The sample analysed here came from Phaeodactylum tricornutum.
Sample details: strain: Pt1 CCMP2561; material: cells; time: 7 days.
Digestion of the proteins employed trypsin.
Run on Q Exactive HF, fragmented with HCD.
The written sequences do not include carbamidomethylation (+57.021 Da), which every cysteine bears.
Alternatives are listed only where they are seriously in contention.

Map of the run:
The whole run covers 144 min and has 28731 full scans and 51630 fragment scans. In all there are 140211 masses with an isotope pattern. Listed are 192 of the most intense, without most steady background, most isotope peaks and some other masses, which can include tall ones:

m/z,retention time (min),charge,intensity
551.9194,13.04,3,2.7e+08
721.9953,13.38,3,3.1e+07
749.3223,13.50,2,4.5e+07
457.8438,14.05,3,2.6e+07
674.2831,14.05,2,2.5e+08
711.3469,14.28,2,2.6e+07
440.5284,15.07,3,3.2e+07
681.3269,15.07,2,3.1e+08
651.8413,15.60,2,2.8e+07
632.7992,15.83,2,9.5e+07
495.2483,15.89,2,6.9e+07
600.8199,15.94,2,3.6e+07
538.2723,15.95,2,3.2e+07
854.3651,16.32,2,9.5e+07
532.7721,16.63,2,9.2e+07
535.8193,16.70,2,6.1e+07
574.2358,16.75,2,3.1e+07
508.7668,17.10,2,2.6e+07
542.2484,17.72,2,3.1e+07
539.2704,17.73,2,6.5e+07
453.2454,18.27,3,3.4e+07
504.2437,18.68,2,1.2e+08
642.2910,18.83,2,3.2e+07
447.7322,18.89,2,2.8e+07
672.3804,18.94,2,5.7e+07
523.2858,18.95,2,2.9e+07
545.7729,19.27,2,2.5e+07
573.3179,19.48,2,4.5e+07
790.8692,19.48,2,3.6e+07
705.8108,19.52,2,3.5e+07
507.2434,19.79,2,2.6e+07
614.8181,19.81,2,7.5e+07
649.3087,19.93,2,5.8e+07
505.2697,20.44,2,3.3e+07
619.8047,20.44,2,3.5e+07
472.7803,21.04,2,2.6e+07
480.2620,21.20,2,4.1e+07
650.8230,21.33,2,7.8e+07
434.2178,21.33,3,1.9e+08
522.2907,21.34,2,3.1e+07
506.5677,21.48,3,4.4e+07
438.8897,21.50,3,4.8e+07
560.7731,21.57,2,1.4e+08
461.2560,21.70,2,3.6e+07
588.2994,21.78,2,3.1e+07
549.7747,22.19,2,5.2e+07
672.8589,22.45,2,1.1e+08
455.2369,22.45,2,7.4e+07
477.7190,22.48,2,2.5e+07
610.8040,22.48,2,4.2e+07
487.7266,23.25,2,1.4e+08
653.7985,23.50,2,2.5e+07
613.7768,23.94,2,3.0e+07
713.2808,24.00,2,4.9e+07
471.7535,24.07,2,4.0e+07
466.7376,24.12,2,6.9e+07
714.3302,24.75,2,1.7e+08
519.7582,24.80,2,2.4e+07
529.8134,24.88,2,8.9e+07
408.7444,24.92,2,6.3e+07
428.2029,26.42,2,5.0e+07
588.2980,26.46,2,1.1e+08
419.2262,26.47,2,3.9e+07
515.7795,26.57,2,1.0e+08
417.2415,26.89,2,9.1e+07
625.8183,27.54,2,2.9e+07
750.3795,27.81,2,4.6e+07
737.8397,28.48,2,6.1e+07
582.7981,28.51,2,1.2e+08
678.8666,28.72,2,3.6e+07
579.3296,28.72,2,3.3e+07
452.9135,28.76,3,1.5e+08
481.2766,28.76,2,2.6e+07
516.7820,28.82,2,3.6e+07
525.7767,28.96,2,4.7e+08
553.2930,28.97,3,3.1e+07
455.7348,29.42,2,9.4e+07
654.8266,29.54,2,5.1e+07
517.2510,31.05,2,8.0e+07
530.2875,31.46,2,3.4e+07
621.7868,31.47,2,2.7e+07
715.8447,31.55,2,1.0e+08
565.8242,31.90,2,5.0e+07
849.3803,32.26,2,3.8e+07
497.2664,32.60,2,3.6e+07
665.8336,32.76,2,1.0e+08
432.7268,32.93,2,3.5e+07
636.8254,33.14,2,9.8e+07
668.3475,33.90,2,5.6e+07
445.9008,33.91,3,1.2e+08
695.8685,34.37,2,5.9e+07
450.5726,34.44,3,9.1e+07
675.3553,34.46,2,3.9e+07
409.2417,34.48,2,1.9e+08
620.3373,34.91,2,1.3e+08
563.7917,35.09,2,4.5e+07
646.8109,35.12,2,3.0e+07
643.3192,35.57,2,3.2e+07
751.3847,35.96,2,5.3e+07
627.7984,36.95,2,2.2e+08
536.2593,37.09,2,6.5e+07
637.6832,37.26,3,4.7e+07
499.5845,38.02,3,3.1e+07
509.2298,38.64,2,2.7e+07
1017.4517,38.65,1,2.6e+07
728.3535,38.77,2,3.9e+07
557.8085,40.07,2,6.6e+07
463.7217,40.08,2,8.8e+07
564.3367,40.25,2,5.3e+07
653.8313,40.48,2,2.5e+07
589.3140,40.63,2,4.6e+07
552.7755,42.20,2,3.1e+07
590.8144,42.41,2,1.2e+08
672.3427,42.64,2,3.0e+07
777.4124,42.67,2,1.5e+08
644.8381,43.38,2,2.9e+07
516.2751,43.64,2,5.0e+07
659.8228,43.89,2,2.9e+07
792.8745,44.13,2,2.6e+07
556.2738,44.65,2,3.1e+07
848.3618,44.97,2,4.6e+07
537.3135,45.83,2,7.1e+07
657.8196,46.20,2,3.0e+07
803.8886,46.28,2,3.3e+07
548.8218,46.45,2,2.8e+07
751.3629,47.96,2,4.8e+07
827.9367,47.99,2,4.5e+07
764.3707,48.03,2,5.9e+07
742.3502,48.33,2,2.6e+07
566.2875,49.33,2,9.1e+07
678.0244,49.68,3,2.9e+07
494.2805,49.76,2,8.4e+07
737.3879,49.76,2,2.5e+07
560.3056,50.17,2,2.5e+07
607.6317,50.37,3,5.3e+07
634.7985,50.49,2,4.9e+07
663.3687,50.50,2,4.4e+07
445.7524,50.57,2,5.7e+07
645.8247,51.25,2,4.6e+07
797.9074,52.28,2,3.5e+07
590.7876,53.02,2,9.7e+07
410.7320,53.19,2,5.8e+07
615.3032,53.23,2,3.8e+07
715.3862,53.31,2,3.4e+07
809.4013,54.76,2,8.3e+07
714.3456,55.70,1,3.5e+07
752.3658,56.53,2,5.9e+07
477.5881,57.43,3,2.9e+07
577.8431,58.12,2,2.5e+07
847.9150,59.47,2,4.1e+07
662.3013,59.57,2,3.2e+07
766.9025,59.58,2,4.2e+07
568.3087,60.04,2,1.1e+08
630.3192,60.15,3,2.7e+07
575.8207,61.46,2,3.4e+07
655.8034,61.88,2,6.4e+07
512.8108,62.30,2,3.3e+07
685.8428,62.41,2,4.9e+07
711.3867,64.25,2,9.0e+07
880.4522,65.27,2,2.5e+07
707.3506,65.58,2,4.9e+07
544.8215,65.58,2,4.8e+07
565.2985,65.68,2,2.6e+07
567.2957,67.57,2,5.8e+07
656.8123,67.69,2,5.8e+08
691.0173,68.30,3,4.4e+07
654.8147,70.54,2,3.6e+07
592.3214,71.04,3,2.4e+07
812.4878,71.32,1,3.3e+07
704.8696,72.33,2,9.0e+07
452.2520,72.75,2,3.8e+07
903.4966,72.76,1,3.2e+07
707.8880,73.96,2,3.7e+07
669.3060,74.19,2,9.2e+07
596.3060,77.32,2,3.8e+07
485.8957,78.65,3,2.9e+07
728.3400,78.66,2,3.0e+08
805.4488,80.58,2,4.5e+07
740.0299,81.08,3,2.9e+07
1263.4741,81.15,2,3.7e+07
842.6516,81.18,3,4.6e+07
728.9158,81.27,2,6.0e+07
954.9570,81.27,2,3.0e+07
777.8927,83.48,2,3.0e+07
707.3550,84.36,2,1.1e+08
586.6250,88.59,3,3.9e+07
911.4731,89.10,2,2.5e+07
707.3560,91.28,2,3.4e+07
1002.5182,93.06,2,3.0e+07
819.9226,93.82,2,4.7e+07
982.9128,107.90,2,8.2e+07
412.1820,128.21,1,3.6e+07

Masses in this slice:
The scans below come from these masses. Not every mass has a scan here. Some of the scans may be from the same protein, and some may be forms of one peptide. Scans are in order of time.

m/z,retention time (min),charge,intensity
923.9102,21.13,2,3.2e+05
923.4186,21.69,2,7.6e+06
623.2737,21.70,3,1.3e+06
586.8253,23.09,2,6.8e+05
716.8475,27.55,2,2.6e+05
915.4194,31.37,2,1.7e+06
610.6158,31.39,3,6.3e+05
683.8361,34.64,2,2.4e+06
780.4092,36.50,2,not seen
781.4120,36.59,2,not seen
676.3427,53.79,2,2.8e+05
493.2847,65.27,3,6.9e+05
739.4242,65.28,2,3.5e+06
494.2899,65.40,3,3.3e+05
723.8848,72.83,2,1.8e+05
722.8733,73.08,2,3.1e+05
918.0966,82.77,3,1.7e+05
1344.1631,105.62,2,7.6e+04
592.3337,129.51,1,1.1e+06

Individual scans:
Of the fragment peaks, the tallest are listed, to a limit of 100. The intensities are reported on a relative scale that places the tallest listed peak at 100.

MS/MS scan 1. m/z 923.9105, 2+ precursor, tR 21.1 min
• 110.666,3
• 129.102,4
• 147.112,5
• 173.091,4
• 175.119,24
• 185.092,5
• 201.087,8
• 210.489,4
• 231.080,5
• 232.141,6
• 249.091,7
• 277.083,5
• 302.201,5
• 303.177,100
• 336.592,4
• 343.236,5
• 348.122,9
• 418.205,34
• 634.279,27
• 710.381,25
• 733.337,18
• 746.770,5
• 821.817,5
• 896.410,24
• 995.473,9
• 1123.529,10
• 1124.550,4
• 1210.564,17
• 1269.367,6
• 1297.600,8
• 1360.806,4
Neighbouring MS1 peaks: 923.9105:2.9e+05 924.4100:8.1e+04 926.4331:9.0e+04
Best hit: AEM[Oxidation]TTSSGAVYVTDN[Deamidated]AGR
Reliability: near certain, 99%
Protein: Photosynthesis system II assembly factor Ycf48/Hcf136-like domain-containing protein (PTTT1_LOCUS40653, A0A8J9SFF9)
Fragment ions: {"a2+": 173.091, "y1+": 175.119, "b2+": 201.087, "internal M[Oxidation]T-H2O": 231.080, "y2+": 232.141, "internal M[Oxidation]T": 249.091, "internal EM[Oxidation]": 277.083, "y3+": 303.177, "b3+": 348.122, "y4+": 418.205, "y6+": 634.279, "y8+": 896.410, "y9+": 995.473, "y11+": 1123.529, "y12+": 1210.564, "y13+": 1297.600}

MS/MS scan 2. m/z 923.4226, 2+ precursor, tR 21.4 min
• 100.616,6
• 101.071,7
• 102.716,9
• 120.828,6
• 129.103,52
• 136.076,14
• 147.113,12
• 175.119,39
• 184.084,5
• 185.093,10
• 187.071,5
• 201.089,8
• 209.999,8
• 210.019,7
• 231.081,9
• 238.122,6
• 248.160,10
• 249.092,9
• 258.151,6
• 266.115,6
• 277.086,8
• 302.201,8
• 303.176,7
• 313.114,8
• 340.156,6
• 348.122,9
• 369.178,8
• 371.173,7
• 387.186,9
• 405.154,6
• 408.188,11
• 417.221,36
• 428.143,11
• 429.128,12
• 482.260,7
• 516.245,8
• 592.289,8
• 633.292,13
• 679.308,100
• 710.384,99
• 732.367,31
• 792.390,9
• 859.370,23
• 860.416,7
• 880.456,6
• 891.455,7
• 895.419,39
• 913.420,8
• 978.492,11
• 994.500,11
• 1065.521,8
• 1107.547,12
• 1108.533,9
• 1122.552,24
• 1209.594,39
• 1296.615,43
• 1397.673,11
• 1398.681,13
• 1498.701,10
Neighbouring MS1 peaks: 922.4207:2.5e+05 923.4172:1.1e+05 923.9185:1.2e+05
Relative to scan 1, the neutral mass is about 0.98 Da lighter. The peaks in common include that scan's b2+, b3+, y1+ and y3+. Moved by the same mass: scan 1's y4+ to 417.221, y6+ to 633.292, y8+ to 895.419, y9+ to 994.500, y11+ to 1122.552.
Best hit: AEM[Oxidation]TTSSGAVYVTDNAGR
Reliability: near certain, 99%
Protein: Photosynthesis system II assembly factor Ycf48/Hcf136-like domain-containing protein (PTTT1_LOCUS40653, A0A8J9SFF9)
Fragment ions: {"imm. Y": 136.076, "y1+": 175.119, "b2+": 201.089, "y3+": 303.176, "b3+": 348.122, "y4+": 417.221, "y6+": 633.292, "y7+": 732.367, "y8+": 895.419, "y9+": 994.500, "y10+": 1065.521, "y11+": 1122.552, "y12+": 1209.594, "y13+": 1296.615, "y14+": 1397.673, "y14+ 13C": 1398.681, "y15+": 1498.701}

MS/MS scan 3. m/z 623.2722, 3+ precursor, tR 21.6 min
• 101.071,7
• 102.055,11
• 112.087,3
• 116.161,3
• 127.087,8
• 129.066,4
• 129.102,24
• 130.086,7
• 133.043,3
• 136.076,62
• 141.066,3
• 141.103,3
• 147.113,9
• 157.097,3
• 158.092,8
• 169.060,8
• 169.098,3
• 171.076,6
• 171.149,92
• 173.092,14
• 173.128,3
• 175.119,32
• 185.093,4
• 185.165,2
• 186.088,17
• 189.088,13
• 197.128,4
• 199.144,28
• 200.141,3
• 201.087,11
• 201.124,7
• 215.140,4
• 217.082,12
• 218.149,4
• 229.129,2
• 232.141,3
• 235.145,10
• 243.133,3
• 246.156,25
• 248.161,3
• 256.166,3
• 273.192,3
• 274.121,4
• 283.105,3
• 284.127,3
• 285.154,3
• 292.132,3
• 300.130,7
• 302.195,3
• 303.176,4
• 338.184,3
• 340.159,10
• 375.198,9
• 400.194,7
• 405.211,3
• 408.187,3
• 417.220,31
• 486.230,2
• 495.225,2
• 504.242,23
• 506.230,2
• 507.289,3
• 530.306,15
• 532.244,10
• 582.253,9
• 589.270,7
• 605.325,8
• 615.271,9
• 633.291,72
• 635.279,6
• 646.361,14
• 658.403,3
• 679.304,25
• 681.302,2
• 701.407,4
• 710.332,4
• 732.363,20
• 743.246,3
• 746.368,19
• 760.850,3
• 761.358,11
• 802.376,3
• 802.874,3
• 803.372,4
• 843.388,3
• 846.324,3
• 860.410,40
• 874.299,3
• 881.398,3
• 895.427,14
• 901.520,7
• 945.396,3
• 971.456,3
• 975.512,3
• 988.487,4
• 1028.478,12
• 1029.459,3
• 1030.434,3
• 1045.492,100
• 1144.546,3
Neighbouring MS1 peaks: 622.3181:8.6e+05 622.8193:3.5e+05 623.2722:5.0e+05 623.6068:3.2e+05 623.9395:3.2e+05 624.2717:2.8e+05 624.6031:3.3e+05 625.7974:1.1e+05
Best hit: no confident match

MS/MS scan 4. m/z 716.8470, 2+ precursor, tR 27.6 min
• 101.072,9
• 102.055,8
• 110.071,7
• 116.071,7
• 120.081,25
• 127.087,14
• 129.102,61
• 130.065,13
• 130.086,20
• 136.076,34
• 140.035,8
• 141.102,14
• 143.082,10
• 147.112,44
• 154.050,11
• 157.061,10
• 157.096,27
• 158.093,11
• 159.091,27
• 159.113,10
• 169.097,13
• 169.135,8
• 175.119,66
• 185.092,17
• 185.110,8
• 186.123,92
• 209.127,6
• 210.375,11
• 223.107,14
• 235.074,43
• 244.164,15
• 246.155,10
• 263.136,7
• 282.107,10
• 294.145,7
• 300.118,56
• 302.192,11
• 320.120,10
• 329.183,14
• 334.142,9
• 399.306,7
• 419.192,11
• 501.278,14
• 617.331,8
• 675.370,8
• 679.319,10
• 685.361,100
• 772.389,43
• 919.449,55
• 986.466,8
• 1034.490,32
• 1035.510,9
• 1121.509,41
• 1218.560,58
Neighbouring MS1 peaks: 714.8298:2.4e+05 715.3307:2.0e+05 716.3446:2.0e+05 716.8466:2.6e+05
Best hit: NVPSDFSPSPQTR at M+1
Reliability: near certain, 99%
Protein: Replication factor C subunit 1 (PHATR_43994, B5Y507)
Fragment ions: {"imm. Q": 101.072, "imm. F": 120.081, "internal PS-CO": 157.096, "y1-NH3+": 158.093, "y1+": 175.119, "internal PS": 185.092, "a2+": 186.123, "internal PSD-H2O": 282.107, "b3-NH3+": 294.145, "internal PSD": 300.118, "internal FSPS": 419.192, "y4+": 501.278, "y6+": 685.361, "y7+": 772.389, "y8+": 919.449, "y9+": 1034.490, "y10+": 1121.509, "y11+": 1218.560}

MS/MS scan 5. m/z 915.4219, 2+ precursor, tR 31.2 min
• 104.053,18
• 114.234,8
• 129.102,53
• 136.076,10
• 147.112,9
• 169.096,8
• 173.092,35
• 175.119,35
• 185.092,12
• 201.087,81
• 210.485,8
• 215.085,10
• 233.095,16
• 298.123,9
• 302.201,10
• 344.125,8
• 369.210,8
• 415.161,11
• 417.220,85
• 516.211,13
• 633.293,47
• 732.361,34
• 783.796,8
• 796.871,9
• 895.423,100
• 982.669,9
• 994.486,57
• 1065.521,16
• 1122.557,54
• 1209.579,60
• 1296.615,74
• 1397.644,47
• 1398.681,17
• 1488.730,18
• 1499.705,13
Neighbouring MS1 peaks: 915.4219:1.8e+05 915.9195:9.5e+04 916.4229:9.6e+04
Against scan 2, the neutral mass is about 16.00 Da lighter. Recurring here: scan 2's y7+, y8+, y9+, y10+, y11+, y12+, y13+ and y14+.
Best hit: AEMTTSSGAVYVTDNAGR
Reliability: near certain, 99%
Protein: Photosynthesis system II assembly factor Ycf48/Hcf136-like domain-containing protein (PTTT1_LOCUS40653, A0A8J9SFF9)
Fragment ions: {"imm. M": 104.053, "imm. Y": 136.076, "a2+": 173.092, "y1+": 175.119, "b2+": 201.087, "internal MT-H2O": 215.085, "internal MT": 233.095, "b4-H2O+": 415.161, "y4+": 417.220, "b5-H2O+": 516.211, "y6+": 633.293, "y7+": 732.361, "y8+": 895.423, "y9+": 994.486, "y10+": 1065.521, "y11+": 1122.557, "y12+": 1209.579, "y13+": 1296.615, "y14+": 1397.644}

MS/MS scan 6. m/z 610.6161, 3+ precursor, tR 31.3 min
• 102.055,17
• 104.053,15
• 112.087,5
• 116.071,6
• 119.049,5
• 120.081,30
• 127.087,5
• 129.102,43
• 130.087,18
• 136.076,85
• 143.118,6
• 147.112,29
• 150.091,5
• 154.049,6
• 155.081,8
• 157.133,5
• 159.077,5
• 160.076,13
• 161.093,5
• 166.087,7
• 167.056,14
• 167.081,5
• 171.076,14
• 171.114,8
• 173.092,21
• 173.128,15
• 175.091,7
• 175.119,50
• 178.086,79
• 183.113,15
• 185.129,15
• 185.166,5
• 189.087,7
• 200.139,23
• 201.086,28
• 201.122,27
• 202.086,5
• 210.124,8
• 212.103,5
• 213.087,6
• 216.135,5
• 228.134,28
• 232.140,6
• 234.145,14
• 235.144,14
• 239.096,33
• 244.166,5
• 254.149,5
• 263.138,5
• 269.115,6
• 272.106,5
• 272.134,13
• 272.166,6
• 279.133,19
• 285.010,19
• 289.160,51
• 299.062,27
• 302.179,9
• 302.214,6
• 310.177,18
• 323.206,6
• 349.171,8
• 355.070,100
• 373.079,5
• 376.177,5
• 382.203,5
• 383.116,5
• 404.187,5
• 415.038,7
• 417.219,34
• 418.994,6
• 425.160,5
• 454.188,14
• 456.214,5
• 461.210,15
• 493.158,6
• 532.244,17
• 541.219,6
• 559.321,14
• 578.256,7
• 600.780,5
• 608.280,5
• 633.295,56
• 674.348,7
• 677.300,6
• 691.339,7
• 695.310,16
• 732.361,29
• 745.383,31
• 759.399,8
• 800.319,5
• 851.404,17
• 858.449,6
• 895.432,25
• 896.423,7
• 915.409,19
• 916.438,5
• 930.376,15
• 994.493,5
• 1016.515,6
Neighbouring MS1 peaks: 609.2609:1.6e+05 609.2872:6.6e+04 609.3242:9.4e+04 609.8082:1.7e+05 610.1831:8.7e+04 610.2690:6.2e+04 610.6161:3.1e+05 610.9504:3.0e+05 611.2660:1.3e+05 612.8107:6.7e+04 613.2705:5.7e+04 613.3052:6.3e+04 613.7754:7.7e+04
Same neutral mass as scan 5, at another charge and at about the same time. Recurring here: scan 5's b2+, y1+, y4+, y6+, y7+, y8+ and y9+.
Best hit: AEMTTSSGAVYVTDNAGR
Reliability: near certain, 99%
Protein: Photosynthesis system II assembly factor Ycf48/Hcf136-like domain-containing protein (PTTT1_LOCUS40653, A0A8J9SFF9)
Fragment ions: {"imm. E": 102.055, "imm. M": 104.053, "imm. R-NH3": 112.087, "imm. Y": 136.076, "a2+": 173.092, "y1+": 175.119, "b2+": 201.086, "internal GAV": 228.134, "y2+": 232.140, "y4+": 417.219, "y5+": 532.244, "y6+": 633.295, "y7+": 732.361, "y8+": 895.432, "y9+": 994.493}

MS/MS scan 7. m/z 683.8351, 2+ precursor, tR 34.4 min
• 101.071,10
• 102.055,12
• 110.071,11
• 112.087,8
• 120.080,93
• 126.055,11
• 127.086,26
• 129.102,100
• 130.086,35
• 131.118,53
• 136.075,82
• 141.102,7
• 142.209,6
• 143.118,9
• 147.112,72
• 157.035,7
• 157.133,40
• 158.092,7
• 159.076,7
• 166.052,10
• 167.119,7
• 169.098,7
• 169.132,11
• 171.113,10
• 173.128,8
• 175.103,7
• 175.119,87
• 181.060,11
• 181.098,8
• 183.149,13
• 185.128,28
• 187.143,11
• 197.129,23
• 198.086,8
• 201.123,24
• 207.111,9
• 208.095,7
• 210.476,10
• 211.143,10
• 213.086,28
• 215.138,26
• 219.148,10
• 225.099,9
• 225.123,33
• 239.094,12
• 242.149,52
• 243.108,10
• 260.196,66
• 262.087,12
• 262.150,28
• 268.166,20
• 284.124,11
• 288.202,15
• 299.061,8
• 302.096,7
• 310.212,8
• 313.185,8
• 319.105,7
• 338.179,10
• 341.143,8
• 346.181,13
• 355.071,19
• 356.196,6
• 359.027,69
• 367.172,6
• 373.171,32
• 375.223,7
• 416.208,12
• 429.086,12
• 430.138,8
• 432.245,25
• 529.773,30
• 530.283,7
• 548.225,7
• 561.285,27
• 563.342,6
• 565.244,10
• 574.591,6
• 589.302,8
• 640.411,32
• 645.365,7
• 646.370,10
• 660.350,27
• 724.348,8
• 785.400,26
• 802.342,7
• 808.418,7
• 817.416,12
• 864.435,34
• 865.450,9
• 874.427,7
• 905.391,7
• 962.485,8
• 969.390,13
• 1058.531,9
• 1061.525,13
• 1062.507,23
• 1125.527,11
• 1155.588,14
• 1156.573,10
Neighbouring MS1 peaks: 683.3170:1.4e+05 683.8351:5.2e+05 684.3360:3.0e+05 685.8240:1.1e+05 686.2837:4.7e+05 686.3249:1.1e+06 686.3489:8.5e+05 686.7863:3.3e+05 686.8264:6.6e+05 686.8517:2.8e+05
Best hit: IQNM[Oxidation]GFVEGDIK
Reliability: near certain, 99%
Protein: Photosynthesis system II assembly factor Ycf48/Hcf136-like domain-containing protein (PTTT1_LOCUS40653, A0A8J9SFF9)
Fragment ions: {"imm. Q": 101.071, "imm. E": 102.055, "imm. F": 120.080, "y1-H2O+": 129.102, "y1-NH3+": 130.086, "y1+": 147.112, "b2-NH3+": 225.123, "b2+": 242.149, "y2+": 260.196, "internal EGD": 302.096, "internal NM[Oxidation]G": 319.105, "b3-H2O+": 338.179, "b3+": 356.196, "y3+": 375.223, "y4+": 432.245, "y5+": 561.285, "y6+": 660.350, "y8+": 864.435, "y10-CH4SO+": 1061.525, "y10+": 1125.527}

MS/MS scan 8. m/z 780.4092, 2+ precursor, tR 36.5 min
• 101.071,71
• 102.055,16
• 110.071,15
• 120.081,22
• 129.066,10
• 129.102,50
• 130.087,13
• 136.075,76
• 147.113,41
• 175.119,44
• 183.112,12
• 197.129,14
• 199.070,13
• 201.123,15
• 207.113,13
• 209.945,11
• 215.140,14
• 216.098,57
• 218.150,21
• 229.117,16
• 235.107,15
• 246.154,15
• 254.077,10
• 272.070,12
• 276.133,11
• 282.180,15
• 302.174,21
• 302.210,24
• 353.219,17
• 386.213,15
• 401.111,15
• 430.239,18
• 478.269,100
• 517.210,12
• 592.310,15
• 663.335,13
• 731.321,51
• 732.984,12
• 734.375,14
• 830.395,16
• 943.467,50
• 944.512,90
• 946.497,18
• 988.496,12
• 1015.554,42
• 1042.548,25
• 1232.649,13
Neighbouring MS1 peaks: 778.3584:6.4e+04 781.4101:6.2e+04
Best hit: LSQSEAPLAANPYAK
Reliability: near certain, 99%
Protein: Replication factor C subunit 1 (PHATR_43994, B5Y507)
Fragment ions: {"imm. Q": 101.071, "imm. E": 102.055, "y1-H2O+": 129.102, "y1-NH3+": 130.087, "imm. Y": 136.075, "y1+": 147.113, "b2-H2O+": 183.112, "b2+": 201.123, "y2+": 218.150, "internal APL": 282.180, "internal APLA": 353.219, "y4+": 478.269, "y5+": 592.310, "y6+": 663.335, "y7+": 734.375, "y9+": 944.512, "y10+": 1015.554}
Likely co-fragmented peptide: QCEVVLVGCGAPNR (2+), giving y1+ 175.119, y3+ 386.213, b4+ 517.210, y7+ 731.321, y8+ 830.395, y10+ 1042.548

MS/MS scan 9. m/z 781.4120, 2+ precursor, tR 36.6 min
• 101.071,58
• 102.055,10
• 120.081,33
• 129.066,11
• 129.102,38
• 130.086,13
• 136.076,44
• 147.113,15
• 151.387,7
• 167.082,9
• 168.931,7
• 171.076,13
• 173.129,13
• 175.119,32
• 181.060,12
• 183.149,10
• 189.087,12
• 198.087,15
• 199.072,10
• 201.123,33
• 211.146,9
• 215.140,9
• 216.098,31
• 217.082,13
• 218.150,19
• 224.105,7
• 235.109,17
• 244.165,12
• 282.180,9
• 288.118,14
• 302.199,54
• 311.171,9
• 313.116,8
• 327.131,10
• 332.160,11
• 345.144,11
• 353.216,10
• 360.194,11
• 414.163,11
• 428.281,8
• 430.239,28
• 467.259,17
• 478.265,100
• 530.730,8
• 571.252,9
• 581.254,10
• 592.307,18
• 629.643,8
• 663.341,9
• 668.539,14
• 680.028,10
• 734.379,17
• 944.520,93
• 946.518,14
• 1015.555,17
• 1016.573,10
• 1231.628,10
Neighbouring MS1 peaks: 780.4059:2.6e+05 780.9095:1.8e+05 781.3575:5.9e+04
Best hit: LSQSEAPLAANPYAK at M+2
Reliability: near certain, 99%
Protein: Replication factor C subunit 1 (PHATR_43994, B5Y507)
Fragment ions: {"imm. Q": 101.071, "imm. E": 102.055, "y1-H2O+": 129.102, "y1-NH3+": 130.086, "imm. Y": 136.076, "y1+": 147.113, "a2+": 173.129, "b2+": 201.123, "y2+": 218.150, "internal APL": 282.180, "internal SEA": 288.118, "b3-H2O+": 311.171, "internal PYA": 332.160, "internal APLA": 353.216, "internal PLAAN": 467.259, "y4+": 478.265, "y5+": 592.307, "y6+": 663.341, "y7+": 734.379, "y9+": 944.520, "y10+": 1015.555, "y12+": 1231.628}

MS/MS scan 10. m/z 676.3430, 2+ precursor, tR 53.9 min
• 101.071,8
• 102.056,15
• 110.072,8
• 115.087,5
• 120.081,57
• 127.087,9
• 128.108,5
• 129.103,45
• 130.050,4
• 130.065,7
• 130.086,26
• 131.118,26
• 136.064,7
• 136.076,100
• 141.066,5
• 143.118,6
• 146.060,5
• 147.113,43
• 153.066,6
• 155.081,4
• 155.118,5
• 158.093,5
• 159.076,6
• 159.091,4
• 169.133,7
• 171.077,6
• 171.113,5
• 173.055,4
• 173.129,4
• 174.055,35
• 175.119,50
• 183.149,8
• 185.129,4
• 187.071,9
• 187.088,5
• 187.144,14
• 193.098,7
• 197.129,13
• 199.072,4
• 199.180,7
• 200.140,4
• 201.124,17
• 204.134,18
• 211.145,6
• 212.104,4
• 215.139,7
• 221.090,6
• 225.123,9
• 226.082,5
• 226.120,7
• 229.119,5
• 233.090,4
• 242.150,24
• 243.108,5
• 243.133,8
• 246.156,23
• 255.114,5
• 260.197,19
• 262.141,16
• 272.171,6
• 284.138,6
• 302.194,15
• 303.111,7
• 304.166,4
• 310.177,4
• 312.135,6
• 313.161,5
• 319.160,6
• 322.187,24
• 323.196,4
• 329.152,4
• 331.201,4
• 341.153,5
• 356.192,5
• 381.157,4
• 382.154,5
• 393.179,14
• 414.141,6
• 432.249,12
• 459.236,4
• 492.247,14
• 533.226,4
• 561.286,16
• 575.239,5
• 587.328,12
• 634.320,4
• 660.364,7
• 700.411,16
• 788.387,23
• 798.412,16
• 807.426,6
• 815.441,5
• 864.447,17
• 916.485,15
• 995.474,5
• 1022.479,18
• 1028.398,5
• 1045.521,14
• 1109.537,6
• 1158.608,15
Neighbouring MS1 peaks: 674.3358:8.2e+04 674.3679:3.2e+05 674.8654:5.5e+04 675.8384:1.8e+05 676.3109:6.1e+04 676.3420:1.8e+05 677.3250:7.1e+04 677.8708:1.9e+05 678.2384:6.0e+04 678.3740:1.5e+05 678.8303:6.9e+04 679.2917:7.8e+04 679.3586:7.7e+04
Best hit: IQNMGFVEGDIK at M+1
Reliability: near certain, 99%
Protein: Photosynthesis system II assembly factor Ycf48/Hcf136-like domain-containing protein (PTTT1_LOCUS40653, A0A8J9SFF9)
Fragment ions: {"imm. Q": 101.071, "imm. E": 102.056, "imm. F": 120.081, "y1-H2O+": 129.103, "y1-NH3+": 130.086, "y1+": 147.113, "b2-NH3+": 225.123, "b2+": 242.150, "y2+": 260.197, "internal NMG": 303.111, "internal GFV": 304.166, "b3+": 356.192, "y4+": 432.249, "y5+": 561.286, "y6+": 660.364, "y7+": 807.426, "y8+": 864.447, "y9+": 995.474, "y10+": 1109.537}

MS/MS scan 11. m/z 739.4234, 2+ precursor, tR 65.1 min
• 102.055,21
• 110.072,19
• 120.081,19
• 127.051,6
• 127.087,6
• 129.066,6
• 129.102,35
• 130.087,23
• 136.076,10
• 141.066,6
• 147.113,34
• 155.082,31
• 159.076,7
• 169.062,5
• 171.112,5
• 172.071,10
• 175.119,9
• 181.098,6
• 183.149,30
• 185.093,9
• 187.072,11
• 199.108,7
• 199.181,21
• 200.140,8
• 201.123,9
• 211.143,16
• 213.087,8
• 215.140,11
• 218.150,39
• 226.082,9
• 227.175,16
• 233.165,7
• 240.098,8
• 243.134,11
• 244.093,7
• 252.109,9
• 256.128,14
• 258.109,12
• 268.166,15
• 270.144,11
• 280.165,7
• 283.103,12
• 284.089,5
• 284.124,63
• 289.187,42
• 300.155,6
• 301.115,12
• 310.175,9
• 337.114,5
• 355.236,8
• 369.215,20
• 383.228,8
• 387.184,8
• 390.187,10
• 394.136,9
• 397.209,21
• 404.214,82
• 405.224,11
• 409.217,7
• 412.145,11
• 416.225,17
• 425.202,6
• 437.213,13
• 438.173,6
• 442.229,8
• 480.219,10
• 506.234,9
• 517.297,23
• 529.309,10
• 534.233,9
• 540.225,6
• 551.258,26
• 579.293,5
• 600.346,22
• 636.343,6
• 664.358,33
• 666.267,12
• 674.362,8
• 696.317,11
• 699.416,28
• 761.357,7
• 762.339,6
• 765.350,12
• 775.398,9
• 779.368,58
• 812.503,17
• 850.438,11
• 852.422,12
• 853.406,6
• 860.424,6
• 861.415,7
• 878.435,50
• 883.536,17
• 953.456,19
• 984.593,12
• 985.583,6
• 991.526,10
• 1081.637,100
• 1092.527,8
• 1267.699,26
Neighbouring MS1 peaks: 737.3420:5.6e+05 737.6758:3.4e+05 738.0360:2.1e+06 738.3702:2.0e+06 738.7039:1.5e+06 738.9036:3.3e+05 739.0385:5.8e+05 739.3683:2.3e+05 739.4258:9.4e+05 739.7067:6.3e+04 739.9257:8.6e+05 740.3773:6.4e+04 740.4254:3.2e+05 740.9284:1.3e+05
Best hit: LPGEPTAIVALGPSR
Reliability: near certain, 99%
Protein: Photosynthesis system II assembly factor Ycf48/Hcf136-like domain-containing protein (PTTT1_LOCUS40653, A0A8J9SFF9)
Fragment ions: {"imm. E": 102.055, "y1+": 175.119, "a2+": 183.149, "b2+": 211.143, "b3+": 268.166, "internal PTA": 270.144, "internal PGE": 284.124, "internal AIVA": 355.236, "a4+": 369.215, "internal PTAI": 383.228, "b4+": 397.209, "y4+": 416.225, "y5+": 529.309, "y6+": 600.346, "y14-NH3++": 674.362, "y7+": 699.416, "y8+": 812.503, "y9+": 883.536, "y10+": 984.593, "y11+": 1081.637, "y13+": 1267.699}

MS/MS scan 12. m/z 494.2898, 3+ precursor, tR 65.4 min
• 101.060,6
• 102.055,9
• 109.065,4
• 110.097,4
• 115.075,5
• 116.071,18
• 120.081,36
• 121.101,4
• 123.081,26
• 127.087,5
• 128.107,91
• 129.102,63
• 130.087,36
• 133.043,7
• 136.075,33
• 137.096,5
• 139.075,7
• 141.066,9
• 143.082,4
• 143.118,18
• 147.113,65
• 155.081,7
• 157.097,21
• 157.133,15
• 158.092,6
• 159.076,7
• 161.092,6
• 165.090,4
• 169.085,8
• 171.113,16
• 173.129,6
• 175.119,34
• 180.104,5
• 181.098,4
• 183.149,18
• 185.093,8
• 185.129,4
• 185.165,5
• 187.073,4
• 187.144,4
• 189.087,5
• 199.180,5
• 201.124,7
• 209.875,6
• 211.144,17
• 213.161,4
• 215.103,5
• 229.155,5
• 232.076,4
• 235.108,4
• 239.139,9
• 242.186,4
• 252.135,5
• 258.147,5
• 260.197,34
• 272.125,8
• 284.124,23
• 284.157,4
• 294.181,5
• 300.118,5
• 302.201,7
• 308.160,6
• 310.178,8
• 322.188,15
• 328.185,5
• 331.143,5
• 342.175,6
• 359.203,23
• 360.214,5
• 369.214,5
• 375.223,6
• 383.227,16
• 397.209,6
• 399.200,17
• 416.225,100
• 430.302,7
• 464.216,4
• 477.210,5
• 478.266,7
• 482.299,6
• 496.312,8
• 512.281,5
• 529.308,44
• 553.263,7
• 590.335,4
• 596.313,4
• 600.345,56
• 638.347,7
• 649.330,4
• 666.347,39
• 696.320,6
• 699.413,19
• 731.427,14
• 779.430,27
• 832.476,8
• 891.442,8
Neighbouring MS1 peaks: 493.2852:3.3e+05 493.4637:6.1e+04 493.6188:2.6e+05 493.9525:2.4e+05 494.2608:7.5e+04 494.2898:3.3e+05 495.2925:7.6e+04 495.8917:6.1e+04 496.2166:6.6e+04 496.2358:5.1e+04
Best hit: LPGEPTAIVALGPSR at M+3
Reliability: near certain, 99%
Protein: Photosynthesis system II assembly factor Ycf48/Hcf136-like domain-containing protein (PTTT1_LOCUS40653, A0A8J9SFF9)
Fragment ions: {"imm. E": 102.055, "y1-NH3+": 158.092, "y1+": 175.119, "y3++": 180.104, "a2+": 183.149, "b2+": 211.144, "internal PGE": 284.124, "y3-NH3+": 342.175, "y3+": 359.203, "a4+": 369.214, "internal PTAI": 383.227, "b4+": 397.209, "y4-NH3+": 399.200, "y4+": 416.225, "internal PTAIV": 482.299, "y5-NH3+": 512.281, "y5+": 529.308, "internal PGEPTA": 553.263, "y6+": 600.345, "a7+": 638.347, "b7+": 666.347, "y7+": 699.413, "b8+": 779.430}

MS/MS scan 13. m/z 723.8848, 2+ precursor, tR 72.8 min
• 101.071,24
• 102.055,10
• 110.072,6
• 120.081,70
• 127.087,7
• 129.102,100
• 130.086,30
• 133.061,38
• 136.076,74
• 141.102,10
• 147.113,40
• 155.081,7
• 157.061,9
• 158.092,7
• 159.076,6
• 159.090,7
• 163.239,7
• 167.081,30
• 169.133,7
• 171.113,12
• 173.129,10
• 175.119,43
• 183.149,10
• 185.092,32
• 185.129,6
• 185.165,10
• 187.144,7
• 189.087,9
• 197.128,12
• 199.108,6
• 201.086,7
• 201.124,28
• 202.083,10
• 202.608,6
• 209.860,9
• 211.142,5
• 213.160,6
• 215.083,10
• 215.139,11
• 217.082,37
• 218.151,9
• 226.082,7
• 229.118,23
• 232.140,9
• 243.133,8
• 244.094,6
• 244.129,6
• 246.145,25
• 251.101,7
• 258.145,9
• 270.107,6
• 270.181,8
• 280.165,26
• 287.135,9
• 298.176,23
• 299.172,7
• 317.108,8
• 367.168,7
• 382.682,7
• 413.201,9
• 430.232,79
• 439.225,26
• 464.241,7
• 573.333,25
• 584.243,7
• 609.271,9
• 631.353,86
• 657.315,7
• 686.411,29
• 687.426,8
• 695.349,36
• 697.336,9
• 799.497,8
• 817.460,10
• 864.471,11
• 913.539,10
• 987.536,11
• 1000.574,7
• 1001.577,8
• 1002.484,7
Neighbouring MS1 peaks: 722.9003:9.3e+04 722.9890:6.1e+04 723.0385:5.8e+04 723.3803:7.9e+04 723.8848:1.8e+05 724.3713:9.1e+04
Best hit: SNDQSNILGVLER at M+2
Reliability: very likely, 85%
Other possibilities: another sequence or form [long shot, 15%]
Protein: Replication factor C subunit 1 (PHATR_43994, B5Y507)
Fragment ions: {"imm. Q": 101.071, "imm. E": 102.055, "y1-NH3+": 158.092, "y1+": 175.119, "b2+": 202.083, "y2-NH3+": 287.135, "b3+": 317.108, "y5+": 573.333, "y6+": 686.411, "y7+": 799.497, "y8+": 913.539, "y9+": 1000.574, "y9+ 13C": 1001.577}

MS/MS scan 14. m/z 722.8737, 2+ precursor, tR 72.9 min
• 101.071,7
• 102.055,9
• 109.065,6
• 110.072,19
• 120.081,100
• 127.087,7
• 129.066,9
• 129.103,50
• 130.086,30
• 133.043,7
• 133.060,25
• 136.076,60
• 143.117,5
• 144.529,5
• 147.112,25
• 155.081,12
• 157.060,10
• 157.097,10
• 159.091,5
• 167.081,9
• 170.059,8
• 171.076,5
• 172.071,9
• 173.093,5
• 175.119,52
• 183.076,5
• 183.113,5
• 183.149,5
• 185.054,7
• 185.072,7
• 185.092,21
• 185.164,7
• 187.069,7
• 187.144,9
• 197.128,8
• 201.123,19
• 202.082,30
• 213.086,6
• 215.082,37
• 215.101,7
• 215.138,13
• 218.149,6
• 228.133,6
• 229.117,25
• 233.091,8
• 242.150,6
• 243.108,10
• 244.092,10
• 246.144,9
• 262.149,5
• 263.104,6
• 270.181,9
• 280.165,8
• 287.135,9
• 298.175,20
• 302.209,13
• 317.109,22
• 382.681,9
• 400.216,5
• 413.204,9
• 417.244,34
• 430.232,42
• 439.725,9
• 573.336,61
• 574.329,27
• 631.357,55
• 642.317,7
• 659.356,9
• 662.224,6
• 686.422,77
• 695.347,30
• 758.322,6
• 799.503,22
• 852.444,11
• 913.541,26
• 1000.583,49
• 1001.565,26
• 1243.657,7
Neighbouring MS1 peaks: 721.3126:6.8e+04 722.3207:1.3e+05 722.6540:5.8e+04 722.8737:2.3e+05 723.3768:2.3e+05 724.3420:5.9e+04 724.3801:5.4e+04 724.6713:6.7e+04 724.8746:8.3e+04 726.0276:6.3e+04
Best hit: SNDQSNILGVLER
Reliability: near certain, 99%
Protein: Replication factor C subunit 1 (PHATR_43994, B5Y507)
Fragment ions: {"imm. Q": 101.071, "imm. E": 102.055, "y1+": 175.119, "b2-NH3+": 185.054, "b2+": 202.082, "internal LGV": 270.181, "y2-NH3+": 287.135, "b3+": 317.109, "y3-NH3+": 400.216, "y3+": 417.244, "y5+": 573.336, "y6+": 686.422, "y7+": 799.503, "y8+": 913.541, "y9+": 1000.583, "y11+": 1243.657}

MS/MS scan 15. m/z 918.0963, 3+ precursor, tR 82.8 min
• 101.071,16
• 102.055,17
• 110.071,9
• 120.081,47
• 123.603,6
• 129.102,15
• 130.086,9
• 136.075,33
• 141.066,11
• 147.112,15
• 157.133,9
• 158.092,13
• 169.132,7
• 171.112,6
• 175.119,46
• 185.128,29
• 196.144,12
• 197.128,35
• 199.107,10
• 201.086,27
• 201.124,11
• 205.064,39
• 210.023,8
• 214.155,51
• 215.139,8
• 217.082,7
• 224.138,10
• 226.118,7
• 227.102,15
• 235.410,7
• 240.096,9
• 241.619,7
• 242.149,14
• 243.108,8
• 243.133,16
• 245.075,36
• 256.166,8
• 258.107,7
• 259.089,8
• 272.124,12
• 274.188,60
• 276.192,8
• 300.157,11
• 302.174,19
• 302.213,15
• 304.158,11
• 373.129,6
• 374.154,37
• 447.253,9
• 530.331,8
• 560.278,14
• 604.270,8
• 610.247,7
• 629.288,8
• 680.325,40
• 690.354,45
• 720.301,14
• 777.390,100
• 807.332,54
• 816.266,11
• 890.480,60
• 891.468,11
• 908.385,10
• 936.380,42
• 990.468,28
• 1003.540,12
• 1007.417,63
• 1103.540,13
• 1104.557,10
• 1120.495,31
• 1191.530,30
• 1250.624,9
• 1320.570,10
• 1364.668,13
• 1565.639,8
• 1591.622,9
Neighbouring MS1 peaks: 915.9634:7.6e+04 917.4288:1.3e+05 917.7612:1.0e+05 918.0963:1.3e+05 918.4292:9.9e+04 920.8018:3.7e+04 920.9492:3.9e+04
Best hit: IAAQEGFTVEQNAAEAIAESCGNDVR at M+2
Reliability: very likely, 90%
Protein: Replication factor C subunit 1 (PHATR_43994, B5Y507)
Fragment ions: {"imm. Q": 101.071, "imm. E": 102.055, "imm. F": 120.081, "a2+": 157.133, "y1-NH3+": 158.092, "y1+": 175.119, "b2+": 185.128, "b3+": 256.166, "internal AAE": 272.124, "y2+": 274.188, "y5+": 560.278, "y6+": 720.301, "y7+": 807.332, "y17-H2O++": 908.385, "y8+": 936.380, "y9+": 1007.417, "y10+": 1120.495, "y11+": 1191.530, "y12+": 1320.570}

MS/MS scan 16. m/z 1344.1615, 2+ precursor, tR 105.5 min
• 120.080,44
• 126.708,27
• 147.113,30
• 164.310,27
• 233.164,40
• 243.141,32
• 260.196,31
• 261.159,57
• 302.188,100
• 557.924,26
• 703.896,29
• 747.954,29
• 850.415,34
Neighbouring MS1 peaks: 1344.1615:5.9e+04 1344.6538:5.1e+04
Best hit: LFISSEEPDLTKDVFDFQEADIK at M+1
Reliability: toss-up, 60%
Other possibilities: another sequence or form [toss-up, 40%]
Protein: Photosynthesis system II assembly factor Ycf48/Hcf136-like domain-containing protein (PTTT1_LOCUS40653, A0A8J9SFF9), if the peptide is right
Fragment ions: {"imm. F": 120.080, "y1+": 147.113, "a2+": 233.164, "y2+": 260.196, "b2+": 261.159, "y7+": 850.415}

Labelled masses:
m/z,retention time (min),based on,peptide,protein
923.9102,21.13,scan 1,AEM[Oxidation]TTSSGAVYVTDN[Deamidated]AGR,Photosynthesis system II assembly factor Ycf48/Hcf136-like domain-containing protein (A0A8J9SFF9)
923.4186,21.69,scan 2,AEM[Oxidation]TTSSGAVYVTDNAGR,Photosynthesis system II assembly factor Ycf48/Hcf136-like domain-containing protein (A0A8J9SFF9)
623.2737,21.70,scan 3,unknown,-
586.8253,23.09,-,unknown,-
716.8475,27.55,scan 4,NVPSDFSPSPQTR at M+1,Replication factor C subunit 1 (B5Y507)
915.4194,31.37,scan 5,AEMTTSSGAVYVTDNAGR,Photosynthesis system II assembly factor Ycf48/Hcf136-like domain-containing protein (A0A8J9SFF9)
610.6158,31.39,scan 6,AEMTTSSGAVYVTDNAGR,Photosynthesis system II assembly factor Ycf48/Hcf136-like domain-containing protein (A0A8J9SFF9)
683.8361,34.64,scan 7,IQNM[Oxidation]GFVEGDIK,Photosynthesis system II assembly factor Ycf48/Hcf136-like domain-containing protein (A0A8J9SFF9)
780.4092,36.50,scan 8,LSQSEAPLAANPYAK,Replication factor C subunit 1 (B5Y507)
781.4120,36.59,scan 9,LSQSEAPLAANPYAK at M+2,Replication factor C subunit 1 (B5Y507)
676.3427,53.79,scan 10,IQNMGFVEGDIK at M+1,Photosynthesis system II assembly factor Ycf48/Hcf136-like domain-containing protein (A0A8J9SFF9)
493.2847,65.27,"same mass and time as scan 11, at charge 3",LPGEPTAIVALGPSR,Photosynthesis system II assembly factor Ycf48/Hcf136-like domain-containing protein (A0A8J9SFF9)
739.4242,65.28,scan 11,LPGEPTAIVALGPSR,Photosynthesis system II assembly factor Ycf48/Hcf136-like domain-containing protein (A0A8J9SFF9)
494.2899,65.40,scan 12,LPGEPTAIVALGPSR at M+3,Photosynthesis system II assembly factor Ycf48/Hcf136-like domain-containing protein (A0A8J9SFF9)
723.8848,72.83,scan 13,SNDQSNILGVLER at M+2,Replication factor C subunit 1 (B5Y507)
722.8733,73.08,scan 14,SNDQSNILGVLER,Replication factor C subunit 1 (B5Y507)
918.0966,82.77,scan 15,IAAQEGFTVEQNAAEAIAESCGNDVR at M+2,Replication factor C subunit 1 (B5Y507)
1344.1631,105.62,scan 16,LFISSEEPDLTKDVFDFQEADIK at M+1 (uncertain),"Photosynthesis system II assembly factor Ycf48/Hcf136-like domain-containing protein (A0A8J9SFF9), if the peptide is right"
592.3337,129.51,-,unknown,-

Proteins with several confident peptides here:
- Scans 1, 2, 5, 6, 7, 10, 11 and 12: 3 peptides of Photosynthesis system II assembly factor Ycf48/Hcf136-like domain-containing protein (PTTT1_LOCUS40653, A0A8J9SFF9). These scans cover residues 181-213 and 287-298 of its 408 residues. Scan 16 may belong here too.
- Scans 4, 8, 9, 13, 14 and 15: 4 peptides of Replication factor C subunit 1 (PHATR_43994, B5Y507). These scans cover residues 150-162, 302-316, 556-581 and 684-696 of its 942 residues.